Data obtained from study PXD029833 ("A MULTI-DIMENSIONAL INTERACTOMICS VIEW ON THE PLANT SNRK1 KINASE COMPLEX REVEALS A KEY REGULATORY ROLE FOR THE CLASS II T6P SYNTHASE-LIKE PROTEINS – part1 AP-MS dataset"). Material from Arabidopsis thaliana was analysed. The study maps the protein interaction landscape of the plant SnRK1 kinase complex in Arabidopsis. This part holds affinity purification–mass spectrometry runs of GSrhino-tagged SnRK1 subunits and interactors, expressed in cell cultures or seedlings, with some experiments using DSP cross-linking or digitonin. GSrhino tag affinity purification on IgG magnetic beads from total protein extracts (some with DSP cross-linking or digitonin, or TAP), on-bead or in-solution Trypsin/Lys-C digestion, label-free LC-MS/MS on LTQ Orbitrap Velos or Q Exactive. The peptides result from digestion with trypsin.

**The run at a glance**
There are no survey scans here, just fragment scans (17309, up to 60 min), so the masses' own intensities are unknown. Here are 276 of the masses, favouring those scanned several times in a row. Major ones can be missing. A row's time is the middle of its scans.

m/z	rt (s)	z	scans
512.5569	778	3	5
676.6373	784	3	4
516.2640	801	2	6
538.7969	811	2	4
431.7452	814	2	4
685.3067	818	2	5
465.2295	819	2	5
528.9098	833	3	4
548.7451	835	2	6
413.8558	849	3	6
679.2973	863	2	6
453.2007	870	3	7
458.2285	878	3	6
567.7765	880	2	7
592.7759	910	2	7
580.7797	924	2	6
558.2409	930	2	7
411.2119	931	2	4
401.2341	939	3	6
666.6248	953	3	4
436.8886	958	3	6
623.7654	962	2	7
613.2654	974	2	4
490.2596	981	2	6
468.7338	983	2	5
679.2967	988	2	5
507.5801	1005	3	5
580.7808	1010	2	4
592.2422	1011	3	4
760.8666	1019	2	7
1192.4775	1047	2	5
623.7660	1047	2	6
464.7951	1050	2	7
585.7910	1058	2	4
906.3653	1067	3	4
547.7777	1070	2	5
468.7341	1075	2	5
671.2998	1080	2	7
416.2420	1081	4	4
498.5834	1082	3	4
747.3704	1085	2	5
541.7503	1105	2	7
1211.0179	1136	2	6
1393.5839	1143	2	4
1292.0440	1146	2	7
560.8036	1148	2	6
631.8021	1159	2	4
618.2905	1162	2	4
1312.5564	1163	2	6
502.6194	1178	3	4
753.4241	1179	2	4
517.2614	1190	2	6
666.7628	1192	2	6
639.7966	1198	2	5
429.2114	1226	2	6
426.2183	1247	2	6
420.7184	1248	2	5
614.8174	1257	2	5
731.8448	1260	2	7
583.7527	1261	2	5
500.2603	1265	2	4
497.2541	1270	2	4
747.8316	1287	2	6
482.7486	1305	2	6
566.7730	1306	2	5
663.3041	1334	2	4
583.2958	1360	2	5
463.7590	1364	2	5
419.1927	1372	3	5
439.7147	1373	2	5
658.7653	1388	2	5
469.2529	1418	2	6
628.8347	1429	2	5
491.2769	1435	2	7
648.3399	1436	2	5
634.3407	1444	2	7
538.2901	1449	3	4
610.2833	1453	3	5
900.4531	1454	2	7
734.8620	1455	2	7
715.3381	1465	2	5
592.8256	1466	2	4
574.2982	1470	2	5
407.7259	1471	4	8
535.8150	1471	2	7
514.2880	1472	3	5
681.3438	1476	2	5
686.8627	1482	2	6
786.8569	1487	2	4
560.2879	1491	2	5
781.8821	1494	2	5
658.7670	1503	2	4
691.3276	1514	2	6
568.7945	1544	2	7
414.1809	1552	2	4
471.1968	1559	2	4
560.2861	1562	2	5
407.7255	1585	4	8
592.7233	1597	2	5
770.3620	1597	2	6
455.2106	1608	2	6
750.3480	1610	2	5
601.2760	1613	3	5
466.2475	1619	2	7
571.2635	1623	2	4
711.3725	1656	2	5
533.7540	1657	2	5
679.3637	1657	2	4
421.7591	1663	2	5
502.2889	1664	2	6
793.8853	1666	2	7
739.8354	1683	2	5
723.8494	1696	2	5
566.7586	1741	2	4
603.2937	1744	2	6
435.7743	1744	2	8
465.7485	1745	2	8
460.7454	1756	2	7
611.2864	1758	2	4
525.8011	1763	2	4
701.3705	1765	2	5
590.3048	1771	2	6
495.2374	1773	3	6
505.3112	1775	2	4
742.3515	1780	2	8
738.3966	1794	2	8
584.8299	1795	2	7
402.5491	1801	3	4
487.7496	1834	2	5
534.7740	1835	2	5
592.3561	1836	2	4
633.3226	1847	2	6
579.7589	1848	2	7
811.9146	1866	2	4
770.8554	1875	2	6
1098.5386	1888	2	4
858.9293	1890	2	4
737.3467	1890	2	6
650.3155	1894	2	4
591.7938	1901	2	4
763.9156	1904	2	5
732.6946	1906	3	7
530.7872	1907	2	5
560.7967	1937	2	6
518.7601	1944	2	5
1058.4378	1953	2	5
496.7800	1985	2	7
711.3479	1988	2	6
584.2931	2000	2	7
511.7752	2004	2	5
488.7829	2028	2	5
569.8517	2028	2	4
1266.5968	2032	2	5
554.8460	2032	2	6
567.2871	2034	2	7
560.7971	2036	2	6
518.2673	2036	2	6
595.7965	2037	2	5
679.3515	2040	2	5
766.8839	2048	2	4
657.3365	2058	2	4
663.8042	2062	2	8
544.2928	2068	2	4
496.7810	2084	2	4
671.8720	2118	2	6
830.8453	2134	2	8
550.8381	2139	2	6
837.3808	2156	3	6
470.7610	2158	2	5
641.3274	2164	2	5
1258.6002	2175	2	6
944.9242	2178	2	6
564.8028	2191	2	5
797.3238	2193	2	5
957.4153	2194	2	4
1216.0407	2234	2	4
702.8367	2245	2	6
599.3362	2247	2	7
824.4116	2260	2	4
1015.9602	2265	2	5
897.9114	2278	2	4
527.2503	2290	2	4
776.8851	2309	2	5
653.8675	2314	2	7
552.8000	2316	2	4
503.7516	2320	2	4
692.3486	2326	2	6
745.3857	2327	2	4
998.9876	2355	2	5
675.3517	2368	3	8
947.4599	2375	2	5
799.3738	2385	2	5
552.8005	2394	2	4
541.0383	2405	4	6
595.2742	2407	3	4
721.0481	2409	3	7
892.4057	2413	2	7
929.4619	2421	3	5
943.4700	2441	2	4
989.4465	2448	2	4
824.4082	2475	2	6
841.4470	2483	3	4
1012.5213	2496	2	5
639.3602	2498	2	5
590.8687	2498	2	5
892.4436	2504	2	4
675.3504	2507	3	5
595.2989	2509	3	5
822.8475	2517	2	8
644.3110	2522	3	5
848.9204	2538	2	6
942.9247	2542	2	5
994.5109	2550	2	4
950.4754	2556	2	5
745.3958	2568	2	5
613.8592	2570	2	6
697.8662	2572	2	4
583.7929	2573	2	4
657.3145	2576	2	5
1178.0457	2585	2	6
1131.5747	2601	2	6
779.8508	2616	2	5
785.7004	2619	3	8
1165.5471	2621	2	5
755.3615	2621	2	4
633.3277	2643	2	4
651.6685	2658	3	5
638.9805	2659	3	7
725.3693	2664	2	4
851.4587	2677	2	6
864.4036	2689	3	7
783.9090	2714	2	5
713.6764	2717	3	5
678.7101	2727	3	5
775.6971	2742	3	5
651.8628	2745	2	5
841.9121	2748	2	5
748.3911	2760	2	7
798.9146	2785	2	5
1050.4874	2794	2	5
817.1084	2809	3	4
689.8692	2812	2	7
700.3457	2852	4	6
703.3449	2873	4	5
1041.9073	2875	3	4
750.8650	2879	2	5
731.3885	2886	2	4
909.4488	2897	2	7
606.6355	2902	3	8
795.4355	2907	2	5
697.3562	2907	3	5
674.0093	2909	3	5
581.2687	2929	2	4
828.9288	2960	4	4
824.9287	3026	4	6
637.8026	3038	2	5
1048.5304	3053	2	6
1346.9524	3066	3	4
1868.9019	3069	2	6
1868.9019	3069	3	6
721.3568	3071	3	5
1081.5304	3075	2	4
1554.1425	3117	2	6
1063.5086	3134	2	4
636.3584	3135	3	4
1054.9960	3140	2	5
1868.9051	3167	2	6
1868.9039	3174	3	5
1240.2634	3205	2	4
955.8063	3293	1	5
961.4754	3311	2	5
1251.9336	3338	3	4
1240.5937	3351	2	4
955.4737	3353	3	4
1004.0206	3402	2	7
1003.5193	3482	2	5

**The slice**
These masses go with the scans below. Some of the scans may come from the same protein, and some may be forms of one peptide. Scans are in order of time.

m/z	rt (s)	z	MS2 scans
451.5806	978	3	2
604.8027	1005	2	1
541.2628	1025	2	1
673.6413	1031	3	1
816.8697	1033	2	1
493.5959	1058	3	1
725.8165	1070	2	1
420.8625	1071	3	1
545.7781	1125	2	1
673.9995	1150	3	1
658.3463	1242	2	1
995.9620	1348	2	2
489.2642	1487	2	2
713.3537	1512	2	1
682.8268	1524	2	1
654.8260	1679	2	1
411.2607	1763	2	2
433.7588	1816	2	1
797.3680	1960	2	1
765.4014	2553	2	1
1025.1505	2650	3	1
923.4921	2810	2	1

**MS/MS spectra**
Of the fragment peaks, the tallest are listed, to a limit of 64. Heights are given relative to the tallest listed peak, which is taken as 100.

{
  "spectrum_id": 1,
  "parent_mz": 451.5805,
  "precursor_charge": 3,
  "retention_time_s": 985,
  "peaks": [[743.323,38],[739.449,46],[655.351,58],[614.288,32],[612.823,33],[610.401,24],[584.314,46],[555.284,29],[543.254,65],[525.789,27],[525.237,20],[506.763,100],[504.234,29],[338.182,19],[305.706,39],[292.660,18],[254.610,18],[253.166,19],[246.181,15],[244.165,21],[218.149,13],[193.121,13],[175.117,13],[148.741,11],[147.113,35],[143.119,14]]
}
Interpretation: ERQEAEIRPPK
Confidence: almost certain
From: Cell cycle control crn (Crooked neck) protein-like (Q8GTX9)
Annotation: 147.113 y1, 244.165 y2, 305.706 y5(2+), 506.763 b8(2+), 525.237 b4-H2O, 525.789 y9-NH3(2+), 543.254 b4, 555.284 b9(2+), 610.401 y5, 614.288 b5, 739.449 y6, 743.323 b6

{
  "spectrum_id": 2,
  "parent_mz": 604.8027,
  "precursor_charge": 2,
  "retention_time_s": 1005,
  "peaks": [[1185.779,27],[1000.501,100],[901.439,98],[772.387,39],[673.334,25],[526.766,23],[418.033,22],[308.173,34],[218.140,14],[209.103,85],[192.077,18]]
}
Interpretation: AHVEVNPESAR
Confidence: highly likely
From: 65-kDa microtubule-associated protein 1 (MAP65-1, Q9FLP0)
Annotation: 209.103 b2, 308.173 b3, 673.334 y6, 772.387 y7, 901.439 y8, 1000.501 y9

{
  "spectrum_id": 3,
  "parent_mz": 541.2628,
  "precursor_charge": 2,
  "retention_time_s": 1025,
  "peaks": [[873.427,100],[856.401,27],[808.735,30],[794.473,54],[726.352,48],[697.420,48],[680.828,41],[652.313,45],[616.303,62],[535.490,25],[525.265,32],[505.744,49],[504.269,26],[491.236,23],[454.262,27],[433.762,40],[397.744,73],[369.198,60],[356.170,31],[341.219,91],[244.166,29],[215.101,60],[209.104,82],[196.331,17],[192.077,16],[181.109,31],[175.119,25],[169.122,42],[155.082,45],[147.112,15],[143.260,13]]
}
Interpretation: AHFELDHGR
Confidence: almost certain
From: DNA replication licensing factor MCM2 (MCM2, Q9LPD9)
Annotation: 175.119 y1, 181.109 a2, 209.104 b2, 356.170 b3, 369.198 y3, 505.744 y8(2+), 726.352 y6, 856.401 y7-NH3, 873.427 y7

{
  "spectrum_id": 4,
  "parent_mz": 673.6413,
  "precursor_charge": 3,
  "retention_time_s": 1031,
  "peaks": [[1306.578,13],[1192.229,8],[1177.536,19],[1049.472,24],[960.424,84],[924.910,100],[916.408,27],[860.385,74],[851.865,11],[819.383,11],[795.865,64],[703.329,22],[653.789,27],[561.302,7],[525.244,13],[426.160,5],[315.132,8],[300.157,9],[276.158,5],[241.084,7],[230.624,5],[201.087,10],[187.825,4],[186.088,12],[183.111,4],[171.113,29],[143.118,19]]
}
Interpretation: VAEEGQVEQTEEEREEK
Confidence: almost certain
From: Eukaryotic translation initiation factor 4G (EIF4G, Q76E23)
Annotation: 143.118 a2, 171.113 b2, 186.088 internal GQ, 201.087 internal AE, 276.158 y2, 300.157 b3, 315.132 internal EGQ, 525.244 y8(2+), 561.302 y4, 653.789 y10(2+), 703.329 y11(2+), 795.865 y13(2+), 819.383 y6, 851.865 y14-NH3(2+), 860.385 y14(2+), 916.408 y15-NH3(2+), 924.910 y15(2+), 960.424 y16(2+), 1049.472 y8, 1177.536 y9, 1306.578 y10

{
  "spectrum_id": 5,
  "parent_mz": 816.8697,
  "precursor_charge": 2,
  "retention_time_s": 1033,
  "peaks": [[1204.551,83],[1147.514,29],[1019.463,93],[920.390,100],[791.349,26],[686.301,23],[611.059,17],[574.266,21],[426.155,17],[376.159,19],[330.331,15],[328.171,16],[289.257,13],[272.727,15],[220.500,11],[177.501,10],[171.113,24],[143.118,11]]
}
Compared with scan 4, this peptide measures about 386.18 Da lighter. Shared peaks include scan 4's b2. Shifted by that mass: that scan's y9 to 791.349 (y6 here), y10 to 920.390 (y7 here).
Interpretation: VAEEGQVEQTEEER
Confidence: highly likely
From: Eukaryotic translation initiation factor 4G (EIF4G, Q76E23)
Annotation: 143.118 a2, 171.113 b2, 574.266 y9(2+), 791.349 y6, 920.390 y7, 1019.463 y8, 1147.514 y9, 1204.551 y10

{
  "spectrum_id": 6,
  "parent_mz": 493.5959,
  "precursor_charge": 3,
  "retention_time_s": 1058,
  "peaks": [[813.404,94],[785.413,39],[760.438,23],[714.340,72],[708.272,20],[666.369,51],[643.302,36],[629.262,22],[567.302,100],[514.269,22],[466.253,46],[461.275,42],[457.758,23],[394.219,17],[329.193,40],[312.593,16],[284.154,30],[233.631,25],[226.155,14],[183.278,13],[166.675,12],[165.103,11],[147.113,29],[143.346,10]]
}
Interpretation: RVEEEAVVTHGPR
Confidence: almost certain
From: DNA ligase (C24_LOCUS802, A0A5S9T8D3)
Annotation: 165.103 y3(2+), 233.631 y4(2+), 284.154 y5(2+), 329.193 y3, 466.253 y4, 514.269 b4, 567.302 y5, 643.302 b5, 666.369 y6, 714.340 b6, 785.413 a7, 813.404 b7

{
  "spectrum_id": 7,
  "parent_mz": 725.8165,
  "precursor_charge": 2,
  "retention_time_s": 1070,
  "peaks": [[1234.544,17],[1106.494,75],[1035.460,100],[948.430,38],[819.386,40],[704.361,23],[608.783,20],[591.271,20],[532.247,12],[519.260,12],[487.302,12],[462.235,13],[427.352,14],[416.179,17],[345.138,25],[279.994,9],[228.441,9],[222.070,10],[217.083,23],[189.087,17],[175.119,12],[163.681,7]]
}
Interpretation: SEQASEDLETADR
Confidence: almost certain
From: Replication factor C subunit 1 (RFC1, Q9C587)
Annotation: 175.119 y1, 189.087 a2, 217.083 b2, 345.138 b3, 416.179 b4, 462.235 y4, 591.271 y5, 608.783 y11-H2O(2+), 704.361 y6, 819.386 y7, 948.430 y8, 1035.460 y9, 1106.494 y10, 1234.544 y11

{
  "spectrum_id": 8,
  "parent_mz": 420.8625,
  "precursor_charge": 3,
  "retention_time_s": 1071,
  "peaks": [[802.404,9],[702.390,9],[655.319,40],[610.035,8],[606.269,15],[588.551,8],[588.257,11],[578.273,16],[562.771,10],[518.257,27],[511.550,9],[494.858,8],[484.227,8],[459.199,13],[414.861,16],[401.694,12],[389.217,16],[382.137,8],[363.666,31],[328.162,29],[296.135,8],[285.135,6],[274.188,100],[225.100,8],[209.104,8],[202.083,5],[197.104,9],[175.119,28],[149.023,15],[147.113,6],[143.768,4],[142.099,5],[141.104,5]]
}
Interpretation: HSAYFHEDVR
Confidence: almost certain
From: ARM repeat superfamily protein (IMB4, Q8W498)
Annotation: 175.119 y1, 197.104 a2, 225.100 b2, 274.188 y2, 285.135 internal FH, 296.135 b3, 328.162 y5(2+), 382.137 internal HED, 389.217 y3, 401.694 y6(2+), 414.861 prec-H2O(3+), 459.199 b4, 518.257 y4, 578.273 a5, 588.257 b5-H2O, 606.269 b5, 655.319 y5

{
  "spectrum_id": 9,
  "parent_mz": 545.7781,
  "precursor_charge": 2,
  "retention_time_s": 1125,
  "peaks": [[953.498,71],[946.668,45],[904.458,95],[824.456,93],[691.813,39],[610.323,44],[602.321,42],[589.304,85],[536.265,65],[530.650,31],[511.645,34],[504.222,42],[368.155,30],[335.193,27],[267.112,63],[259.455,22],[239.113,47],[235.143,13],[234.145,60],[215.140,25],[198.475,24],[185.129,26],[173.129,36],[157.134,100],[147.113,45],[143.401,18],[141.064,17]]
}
Interpretation: HETIFQTSK
Confidence: almost certain
From: Eukaryotic translation initiation factor isoform 4E (EIF(ISO)4E, O04663)
Annotation: 147.113 y1, 234.145 y2, 239.113 a2, 267.112 b2, 335.193 y3, 368.155 b3, 610.323 y5, 824.456 y7, 953.498 y8

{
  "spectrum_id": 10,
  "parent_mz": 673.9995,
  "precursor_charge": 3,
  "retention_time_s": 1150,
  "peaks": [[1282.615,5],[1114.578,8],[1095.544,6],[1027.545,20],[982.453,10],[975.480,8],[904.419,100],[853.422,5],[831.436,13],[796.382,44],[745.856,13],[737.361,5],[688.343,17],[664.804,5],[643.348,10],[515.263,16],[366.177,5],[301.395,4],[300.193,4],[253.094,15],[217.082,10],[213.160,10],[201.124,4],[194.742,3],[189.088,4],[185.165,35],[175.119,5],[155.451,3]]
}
Interpretation: VISETDSSSSPVSTKPQDR
Confidence: almost certain
From: Uric acid degradation bifunctional protein TTL (TTL, Q9LVM5)
Annotation: 175.119 y1, 185.165 a2, 189.088 internal ST, 201.124 internal IS, 213.160 b2, 217.082 internal SE, 300.193 b3, 515.263 y4, 643.348 y5, 688.343 y13(2+), 745.856 y14(2+), 796.382 y15(2+), 831.436 y7, 904.419 y17(2+), 1027.545 y9, 1114.578 y10

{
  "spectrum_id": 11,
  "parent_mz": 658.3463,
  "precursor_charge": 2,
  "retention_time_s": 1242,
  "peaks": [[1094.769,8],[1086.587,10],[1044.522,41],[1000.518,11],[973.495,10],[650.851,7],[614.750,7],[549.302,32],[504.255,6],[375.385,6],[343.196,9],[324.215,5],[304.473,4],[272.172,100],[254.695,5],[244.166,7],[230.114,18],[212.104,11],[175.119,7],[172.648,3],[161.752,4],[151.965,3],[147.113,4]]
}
Interpretation: TQIEELSKDPR
Confidence: highly likely
From: DNA replication licensing factor MCM2 (MCM2, Q9LPD9)
Annotation: 175.119 y1, 212.104 b2-H2O, 230.114 b2, 272.172 y2, 343.196 b3, 973.495 y8, 1044.522 b9, 1086.587 y9

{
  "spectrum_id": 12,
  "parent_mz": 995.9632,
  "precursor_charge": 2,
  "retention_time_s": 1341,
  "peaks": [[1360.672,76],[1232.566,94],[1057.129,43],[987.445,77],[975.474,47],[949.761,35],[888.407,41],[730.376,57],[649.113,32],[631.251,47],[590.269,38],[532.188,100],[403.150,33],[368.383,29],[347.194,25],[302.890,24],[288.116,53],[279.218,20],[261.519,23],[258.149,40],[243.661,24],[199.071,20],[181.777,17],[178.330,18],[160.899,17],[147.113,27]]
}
Interpretation: [Acetyl]-SSAEDVKEQGNLTNEAEK
Confidence: almost certain
From: AT5G64130 protein (MHJ24.11, A8MS32)
Annotation: 147.113 y1, 199.071 b2-H2O, 258.149 y2-H2O, 288.116 b3, 347.194 y3, 532.188 b5, 590.269 y5, 631.251 b6, 730.376 y13(2+), 888.407 b8, 975.474 y9, 987.445 prec-NH3(2+), 1232.566 y11, 1360.672 y12

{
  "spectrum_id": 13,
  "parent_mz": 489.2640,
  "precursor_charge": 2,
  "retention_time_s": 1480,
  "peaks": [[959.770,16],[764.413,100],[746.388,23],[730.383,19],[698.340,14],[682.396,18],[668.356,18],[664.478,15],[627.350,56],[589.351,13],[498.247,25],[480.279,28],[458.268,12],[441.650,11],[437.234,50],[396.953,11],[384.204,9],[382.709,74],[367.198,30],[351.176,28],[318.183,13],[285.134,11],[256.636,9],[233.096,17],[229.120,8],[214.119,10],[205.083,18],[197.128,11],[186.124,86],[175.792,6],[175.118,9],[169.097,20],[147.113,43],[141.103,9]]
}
Interpretation: NVHFIGYK
Confidence: almost certain
From: Histone deacetylase HDT2 (HDT2, Q56WH4)
Annotation: 147.113 y1, 186.124 a2, 214.119 b2, 285.134 internal HF, 318.183 internal FIG, 351.176 b3, 367.198 y3, 382.709 y6(2+), 384.204 internal VHF, 480.279 y4, 498.247 b4, 627.350 y5, 668.356 b6, 764.413 y6

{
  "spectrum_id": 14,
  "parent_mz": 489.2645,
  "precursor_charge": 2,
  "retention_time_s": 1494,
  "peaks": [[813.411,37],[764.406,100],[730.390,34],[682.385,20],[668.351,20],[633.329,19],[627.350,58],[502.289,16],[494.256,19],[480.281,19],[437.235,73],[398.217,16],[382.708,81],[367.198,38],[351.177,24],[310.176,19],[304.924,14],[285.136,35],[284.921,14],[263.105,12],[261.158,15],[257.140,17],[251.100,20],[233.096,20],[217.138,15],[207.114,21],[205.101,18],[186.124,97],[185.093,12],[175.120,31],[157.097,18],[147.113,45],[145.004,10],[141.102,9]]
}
The same precursor as scan 13 and at about the same time. Shared peaks include that scan's b3, b6, y1, y3, y4, y5, y6 and y6(2+).
Interpretation: NVHFIGYK
Confidence: almost certain
From: Histone deacetylase HDT2 (HDT2, Q56WH4)
Annotation: 147.113 y1, 186.124 a2, 257.140 internal HF-CO, 261.158 internal FI, 285.136 internal HF, 310.176 y2, 351.177 b3, 367.198 y3, 382.708 y6(2+), 398.217 internal HFI, 480.281 y4, 627.350 y5, 668.351 b6, 764.406 y6, 813.411 b7-H2O

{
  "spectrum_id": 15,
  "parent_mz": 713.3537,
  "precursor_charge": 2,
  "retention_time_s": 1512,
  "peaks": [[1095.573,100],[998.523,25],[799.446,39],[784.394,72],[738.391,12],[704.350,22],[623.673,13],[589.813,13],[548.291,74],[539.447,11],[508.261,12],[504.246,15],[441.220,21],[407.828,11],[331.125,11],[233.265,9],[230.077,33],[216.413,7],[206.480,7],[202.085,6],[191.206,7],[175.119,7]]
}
Interpretation: DNTPTITEIHER
Confidence: almost certain
From: Polyprotein, putative (T18F15.5, Q94LA8)
Annotation: 175.119 y1, 202.085 a2, 230.077 b2, 331.125 b3, 441.220 y3, 548.291 y9(2+), 589.813 y10-H2O(2+), 704.350 prec-H2O(2+), 784.394 y6, 998.523 y8, 1095.573 y9

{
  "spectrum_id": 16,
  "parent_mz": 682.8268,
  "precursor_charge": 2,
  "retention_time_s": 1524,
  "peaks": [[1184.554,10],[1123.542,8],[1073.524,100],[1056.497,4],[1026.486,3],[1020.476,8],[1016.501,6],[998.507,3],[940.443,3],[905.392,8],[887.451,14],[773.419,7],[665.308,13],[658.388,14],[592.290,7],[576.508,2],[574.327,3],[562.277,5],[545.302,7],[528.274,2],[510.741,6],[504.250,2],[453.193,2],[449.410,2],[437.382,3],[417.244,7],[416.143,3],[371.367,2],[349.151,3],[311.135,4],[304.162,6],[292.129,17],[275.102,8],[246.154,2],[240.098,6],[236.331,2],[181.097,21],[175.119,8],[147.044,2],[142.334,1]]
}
Interpretation: YQGENDLQLER
Confidence: almost certain
From: Tubulin beta-8 chain (TUBB8, P29516)
Annotation: 175.119 y1, 275.102 b2-NH3, 292.129 b2, 304.162 y2, 349.151 b3, 416.143 internal GEND, 417.244 y3, 528.274 y4-NH3, 545.302 y4, 592.290 y10-H2O(2+), 658.388 y5, 773.419 y6, 887.451 y7, 1016.501 y8, 1056.497 y9-NH3, 1073.524 y9, 1184.554 y10-NH3

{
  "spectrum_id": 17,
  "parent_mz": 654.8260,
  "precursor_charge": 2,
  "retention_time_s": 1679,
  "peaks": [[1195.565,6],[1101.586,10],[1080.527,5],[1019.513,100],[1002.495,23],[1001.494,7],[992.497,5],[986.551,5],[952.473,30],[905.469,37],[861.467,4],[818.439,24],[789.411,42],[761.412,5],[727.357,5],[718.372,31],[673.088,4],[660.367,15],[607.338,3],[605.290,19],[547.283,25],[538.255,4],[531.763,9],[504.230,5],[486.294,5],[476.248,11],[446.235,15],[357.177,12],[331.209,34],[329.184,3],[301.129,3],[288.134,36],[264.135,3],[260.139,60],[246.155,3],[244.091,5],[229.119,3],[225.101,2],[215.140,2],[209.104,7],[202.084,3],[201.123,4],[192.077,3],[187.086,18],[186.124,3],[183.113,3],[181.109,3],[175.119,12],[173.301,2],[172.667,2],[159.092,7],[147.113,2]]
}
Interpretation: LDQYALETEAR
Confidence: almost certain
From: Kinesin-like protein KIN-14B (KIN14B, Q9FKP4)
Annotation: 175.119 y1, 201.123 a2, 229.119 b2, 246.155 y2, 329.184 a3, 357.177 b3, 476.248 y4, 531.763 y9-H2O(2+), 605.290 y5, 718.372 y6, 789.411 y7, 952.473 y8, 1080.527 y9, 1195.565 y10

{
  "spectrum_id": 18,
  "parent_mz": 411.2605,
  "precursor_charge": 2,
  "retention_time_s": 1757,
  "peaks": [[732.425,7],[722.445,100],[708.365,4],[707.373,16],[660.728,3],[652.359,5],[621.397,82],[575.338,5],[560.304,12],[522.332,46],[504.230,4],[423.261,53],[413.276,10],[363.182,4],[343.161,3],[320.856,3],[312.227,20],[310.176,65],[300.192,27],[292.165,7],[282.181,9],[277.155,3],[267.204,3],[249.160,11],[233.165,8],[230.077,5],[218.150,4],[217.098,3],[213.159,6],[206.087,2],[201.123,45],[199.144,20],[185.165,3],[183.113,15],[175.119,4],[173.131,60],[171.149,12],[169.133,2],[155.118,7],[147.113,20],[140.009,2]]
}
Interpretation: VTVVLYK
Confidence: almost certain
From: SNF1-related protein kinase regulatory subunit beta-2 (KINB2, Q9SCY5) (or a close relative)
Annotation: 147.113 y1, 171.149 internal VV-CO, 173.131 a2, 183.113 b2-H2O, 185.165 internal VL-CO, 199.144 internal VV, 201.123 b2, 213.159 internal VL, 249.160 internal LY-CO, 277.155 internal LY, 282.181 b3-H2O, 292.165 y2-H2O, 300.192 b3, 310.176 y2, 312.227 internal VVL, 413.276 internal TVVL, 423.261 y3, 522.332 y4, 621.397 y5, 722.445 y6

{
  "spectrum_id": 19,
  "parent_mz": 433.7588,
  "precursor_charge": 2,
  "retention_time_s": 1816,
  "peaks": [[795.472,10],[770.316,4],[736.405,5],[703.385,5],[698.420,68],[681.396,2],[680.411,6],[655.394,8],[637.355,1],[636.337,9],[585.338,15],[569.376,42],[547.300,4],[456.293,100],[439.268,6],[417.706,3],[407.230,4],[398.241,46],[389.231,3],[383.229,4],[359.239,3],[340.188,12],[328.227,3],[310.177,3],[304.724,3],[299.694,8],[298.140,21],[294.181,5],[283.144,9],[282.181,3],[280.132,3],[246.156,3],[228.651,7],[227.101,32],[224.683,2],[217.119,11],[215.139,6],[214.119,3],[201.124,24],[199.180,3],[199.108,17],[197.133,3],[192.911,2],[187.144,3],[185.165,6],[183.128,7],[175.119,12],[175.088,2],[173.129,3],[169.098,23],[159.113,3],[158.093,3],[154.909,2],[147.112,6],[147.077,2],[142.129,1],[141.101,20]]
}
Interpretation: APELPLAR
Confidence: almost certain
From: SNF1-related protein kinase regulatory subunit beta-2 (KINB2, Q9SCY5)
Annotation: 141.101 a2, 158.093 y1-NH3, 169.098 b2, 175.119 y1, 199.108 internal PE-CO, 227.101 internal PE, 228.651 y4(2+), 246.156 y2, 280.132 b3-H2O, 282.181 internal PLA, 298.140 b3, 340.188 internal PEL, 359.239 y3, 389.231 y7-H2O(2+), 398.241 y7(2+), 439.268 y4-NH3, 456.293 y4, 569.376 y5, 680.411 y6-H2O, 681.396 y6-NH3, 698.420 y6, 795.472 y7

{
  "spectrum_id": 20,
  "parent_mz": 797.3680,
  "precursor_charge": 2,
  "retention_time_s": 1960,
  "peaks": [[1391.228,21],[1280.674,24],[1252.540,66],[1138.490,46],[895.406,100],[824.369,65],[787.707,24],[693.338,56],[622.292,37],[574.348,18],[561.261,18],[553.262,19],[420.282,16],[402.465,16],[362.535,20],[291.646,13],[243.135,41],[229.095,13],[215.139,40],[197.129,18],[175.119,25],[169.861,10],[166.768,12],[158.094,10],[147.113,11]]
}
Interpretation: ELVNNEAMAANFDR
Confidence: almost certain
From: Replication factor C subunit 1 (RFC1, Q9C587)
Annotation: 158.094 y1-NH3, 175.119 y1, 215.139 a2, 229.095 internal NN, 243.135 b2, 553.262 b5-NH3, 622.292 y5, 693.338 y6, 824.369 y7, 895.406 y8, 1138.490 y10, 1252.540 y11

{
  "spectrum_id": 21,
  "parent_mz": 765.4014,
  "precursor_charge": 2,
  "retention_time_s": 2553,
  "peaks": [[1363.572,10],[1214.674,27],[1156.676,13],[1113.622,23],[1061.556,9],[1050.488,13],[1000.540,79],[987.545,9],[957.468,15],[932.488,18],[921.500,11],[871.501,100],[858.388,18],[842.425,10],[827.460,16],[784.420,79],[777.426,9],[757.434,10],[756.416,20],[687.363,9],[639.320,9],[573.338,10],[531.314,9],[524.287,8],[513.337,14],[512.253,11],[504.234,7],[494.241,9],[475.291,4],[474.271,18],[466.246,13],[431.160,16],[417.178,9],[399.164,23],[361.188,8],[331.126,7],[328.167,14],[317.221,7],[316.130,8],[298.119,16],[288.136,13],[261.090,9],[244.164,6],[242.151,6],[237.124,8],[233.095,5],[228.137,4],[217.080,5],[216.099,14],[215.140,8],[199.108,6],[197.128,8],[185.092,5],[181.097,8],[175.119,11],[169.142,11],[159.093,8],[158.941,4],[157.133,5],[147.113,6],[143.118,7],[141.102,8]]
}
Interpretation: EWTLEGGALVLADR
Confidence: almost certain
From: DNA replication licensing factor MCM2 (MCM2, Q9LPD9)
Annotation: 159.093 imm W, 175.119 y1, 197.128 internal TL-H2O, 215.140 internal TL, 242.151 internal GAL, 288.136 a2, 298.119 b2-H2O, 316.130 b2, 361.188 y3, 399.164 b3-H2O, 417.178 b3, 474.271 y4, 512.253 b4-H2O, 573.338 y5, 871.501 y9, 957.468 b9, 1000.540 y10, 1113.622 y11, 1214.674 y12

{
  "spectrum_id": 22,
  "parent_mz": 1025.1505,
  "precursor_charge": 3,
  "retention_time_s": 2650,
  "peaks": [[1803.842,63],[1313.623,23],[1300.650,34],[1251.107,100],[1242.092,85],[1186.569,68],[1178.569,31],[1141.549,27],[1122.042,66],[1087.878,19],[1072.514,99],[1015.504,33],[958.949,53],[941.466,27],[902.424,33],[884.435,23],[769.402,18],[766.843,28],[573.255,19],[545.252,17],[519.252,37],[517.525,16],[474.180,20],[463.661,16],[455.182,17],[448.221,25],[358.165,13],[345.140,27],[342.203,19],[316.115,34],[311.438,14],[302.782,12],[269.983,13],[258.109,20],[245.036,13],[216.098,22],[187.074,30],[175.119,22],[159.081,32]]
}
Interpretation: SAGEEVQEVDIISAIEFDNSGNHLATGDR
Confidence: highly likely
From: Serine/threonine protein phosphatase 2A 55 kDa regulatory subunit B alpha isoform (PP2AB1, Q38821)
Annotation: 175.119 y1, 187.074 internal GE, 216.098 b3, 258.109 internal QE, 316.115 internal GEE, 342.203 internal DII, 345.140 b4, 358.165 internal EEV, 448.221 y4, 474.180 b5, 519.252 y5, 573.255 b6, 766.843 y14(2+), 769.402 y7, 902.424 y17(2+), 958.949 y18(2+), 1015.504 y19(2+), 1141.549 y11, 1178.569 y22-NH3(2+), 1242.092 y23-H2O(2+), 1251.107 y23(2+), 1300.650 y24(2+), 1313.623 b25(2+), 1803.842 y17

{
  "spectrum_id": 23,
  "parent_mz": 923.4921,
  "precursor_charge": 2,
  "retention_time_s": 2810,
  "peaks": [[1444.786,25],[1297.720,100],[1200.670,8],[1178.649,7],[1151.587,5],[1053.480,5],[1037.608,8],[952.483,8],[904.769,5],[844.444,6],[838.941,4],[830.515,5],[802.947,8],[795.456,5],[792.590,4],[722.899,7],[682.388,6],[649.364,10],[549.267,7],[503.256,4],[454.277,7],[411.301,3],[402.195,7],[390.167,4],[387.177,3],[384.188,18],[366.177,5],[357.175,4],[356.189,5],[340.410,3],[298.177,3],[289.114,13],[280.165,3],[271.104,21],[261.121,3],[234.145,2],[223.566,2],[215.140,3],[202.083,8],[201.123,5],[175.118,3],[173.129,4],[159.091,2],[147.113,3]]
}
Interpretation: SNSLFPYELLEVVHAK
Confidence: almost certain
From: Cysteine proteinase inhibitor 6 (CYS6, Q8H0X6)
Annotation: 147.113 y1, 201.123 y2-NH3, 202.083 b2, 261.121 a3, 271.104 b3-H2O, 289.114 b3, 384.188 b4-H2O, 390.167 internal PYE, 402.195 b4, 454.277 y4, 549.267 b5, 649.364 y11(2+), 682.388 y6, 722.899 y12(2+), 1037.608 y9, 1200.670 y10, 1297.720 y11, 1444.786 y12

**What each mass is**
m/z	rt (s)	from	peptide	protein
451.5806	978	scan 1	ERQEAEIRPPK	Cell cycle control crn (Crooked neck) protein-like (Q8GTX9)
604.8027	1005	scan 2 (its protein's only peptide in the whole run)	AHVEVNPESAR	MAP65-1 (rests on one peptide)
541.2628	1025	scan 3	AHFELDHGR	MCM2
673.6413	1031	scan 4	VAEEGQVEQTEEEREEK	EIF4G
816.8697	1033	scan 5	VAEEGQVEQTEEER	EIF4G
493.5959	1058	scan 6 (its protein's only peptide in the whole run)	RVEEEAVVTHGPR	DNA ligase (A0A5S9T8D3) (rests on one peptide)
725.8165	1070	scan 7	SEQASEDLETADR	RFC1
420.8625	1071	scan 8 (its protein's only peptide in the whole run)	HSAYFHEDVR	IMB4 (rests on one peptide)
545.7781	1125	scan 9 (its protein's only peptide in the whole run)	HETIFQTSK	EIF(ISO)4E (rests on one peptide)
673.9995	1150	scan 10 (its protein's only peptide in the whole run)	VISETDSSSSPVSTKPQDR	TTL (rests on one peptide)
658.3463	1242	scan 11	TQIEELSKDPR	MCM2
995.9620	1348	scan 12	[Acetyl]-SSAEDVKEQGNLTNEAEK	MHJ24.11
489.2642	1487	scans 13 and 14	NVHFIGYK	HDT2
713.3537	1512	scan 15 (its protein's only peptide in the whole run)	DNTPTITEIHER	T18F15.5 (rests on one peptide)
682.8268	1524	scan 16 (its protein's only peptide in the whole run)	YQGENDLQLER	TUBB8 (rests on one peptide)
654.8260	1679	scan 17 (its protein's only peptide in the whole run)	LDQYALETEAR	KIN14B (rests on one peptide)
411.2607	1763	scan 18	VTVVLYK	KINB2 (or a close relative)
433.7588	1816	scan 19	APELPLAR	KINB2
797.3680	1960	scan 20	ELVNNEAMAANFDR	RFC1
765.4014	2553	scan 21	EWTLEGGALVLADR	MCM2
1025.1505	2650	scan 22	SAGEEVQEVDIISAIEFDNSGNHLATGDR	PP2AB1
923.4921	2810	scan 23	SNSLFPYELLEVVHAK	CYS6

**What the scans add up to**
- Scans 3, 11 and 21: 3 peptides of DNA replication licensing factor MCM2 (MCM2, Q9LPD9). These scans cover residues 488-498, 594-607 and 916-924 of its 936 residues.
- Scans 4 and 5: 2 peptides of Eukaryotic translation initiation factor 4G (EIF4G, Q76E23). These scans cover residues 1198-1214 of its 1727 residues.
- Scans 7 and 20: 2 peptides of Replication factor C subunit 1 (RFC1, Q9C587). These scans cover residues 41-53 and 451-464 of its 956 residues.
- Scans 18 and 19: 2 peptides of SNF1-related protein kinase regulatory subunit beta-2 (KINB2, Q9SCY5). These scans cover residues 161-168 and 279-285 of its 289 residues. 1 of the peptides could also come from a close relative.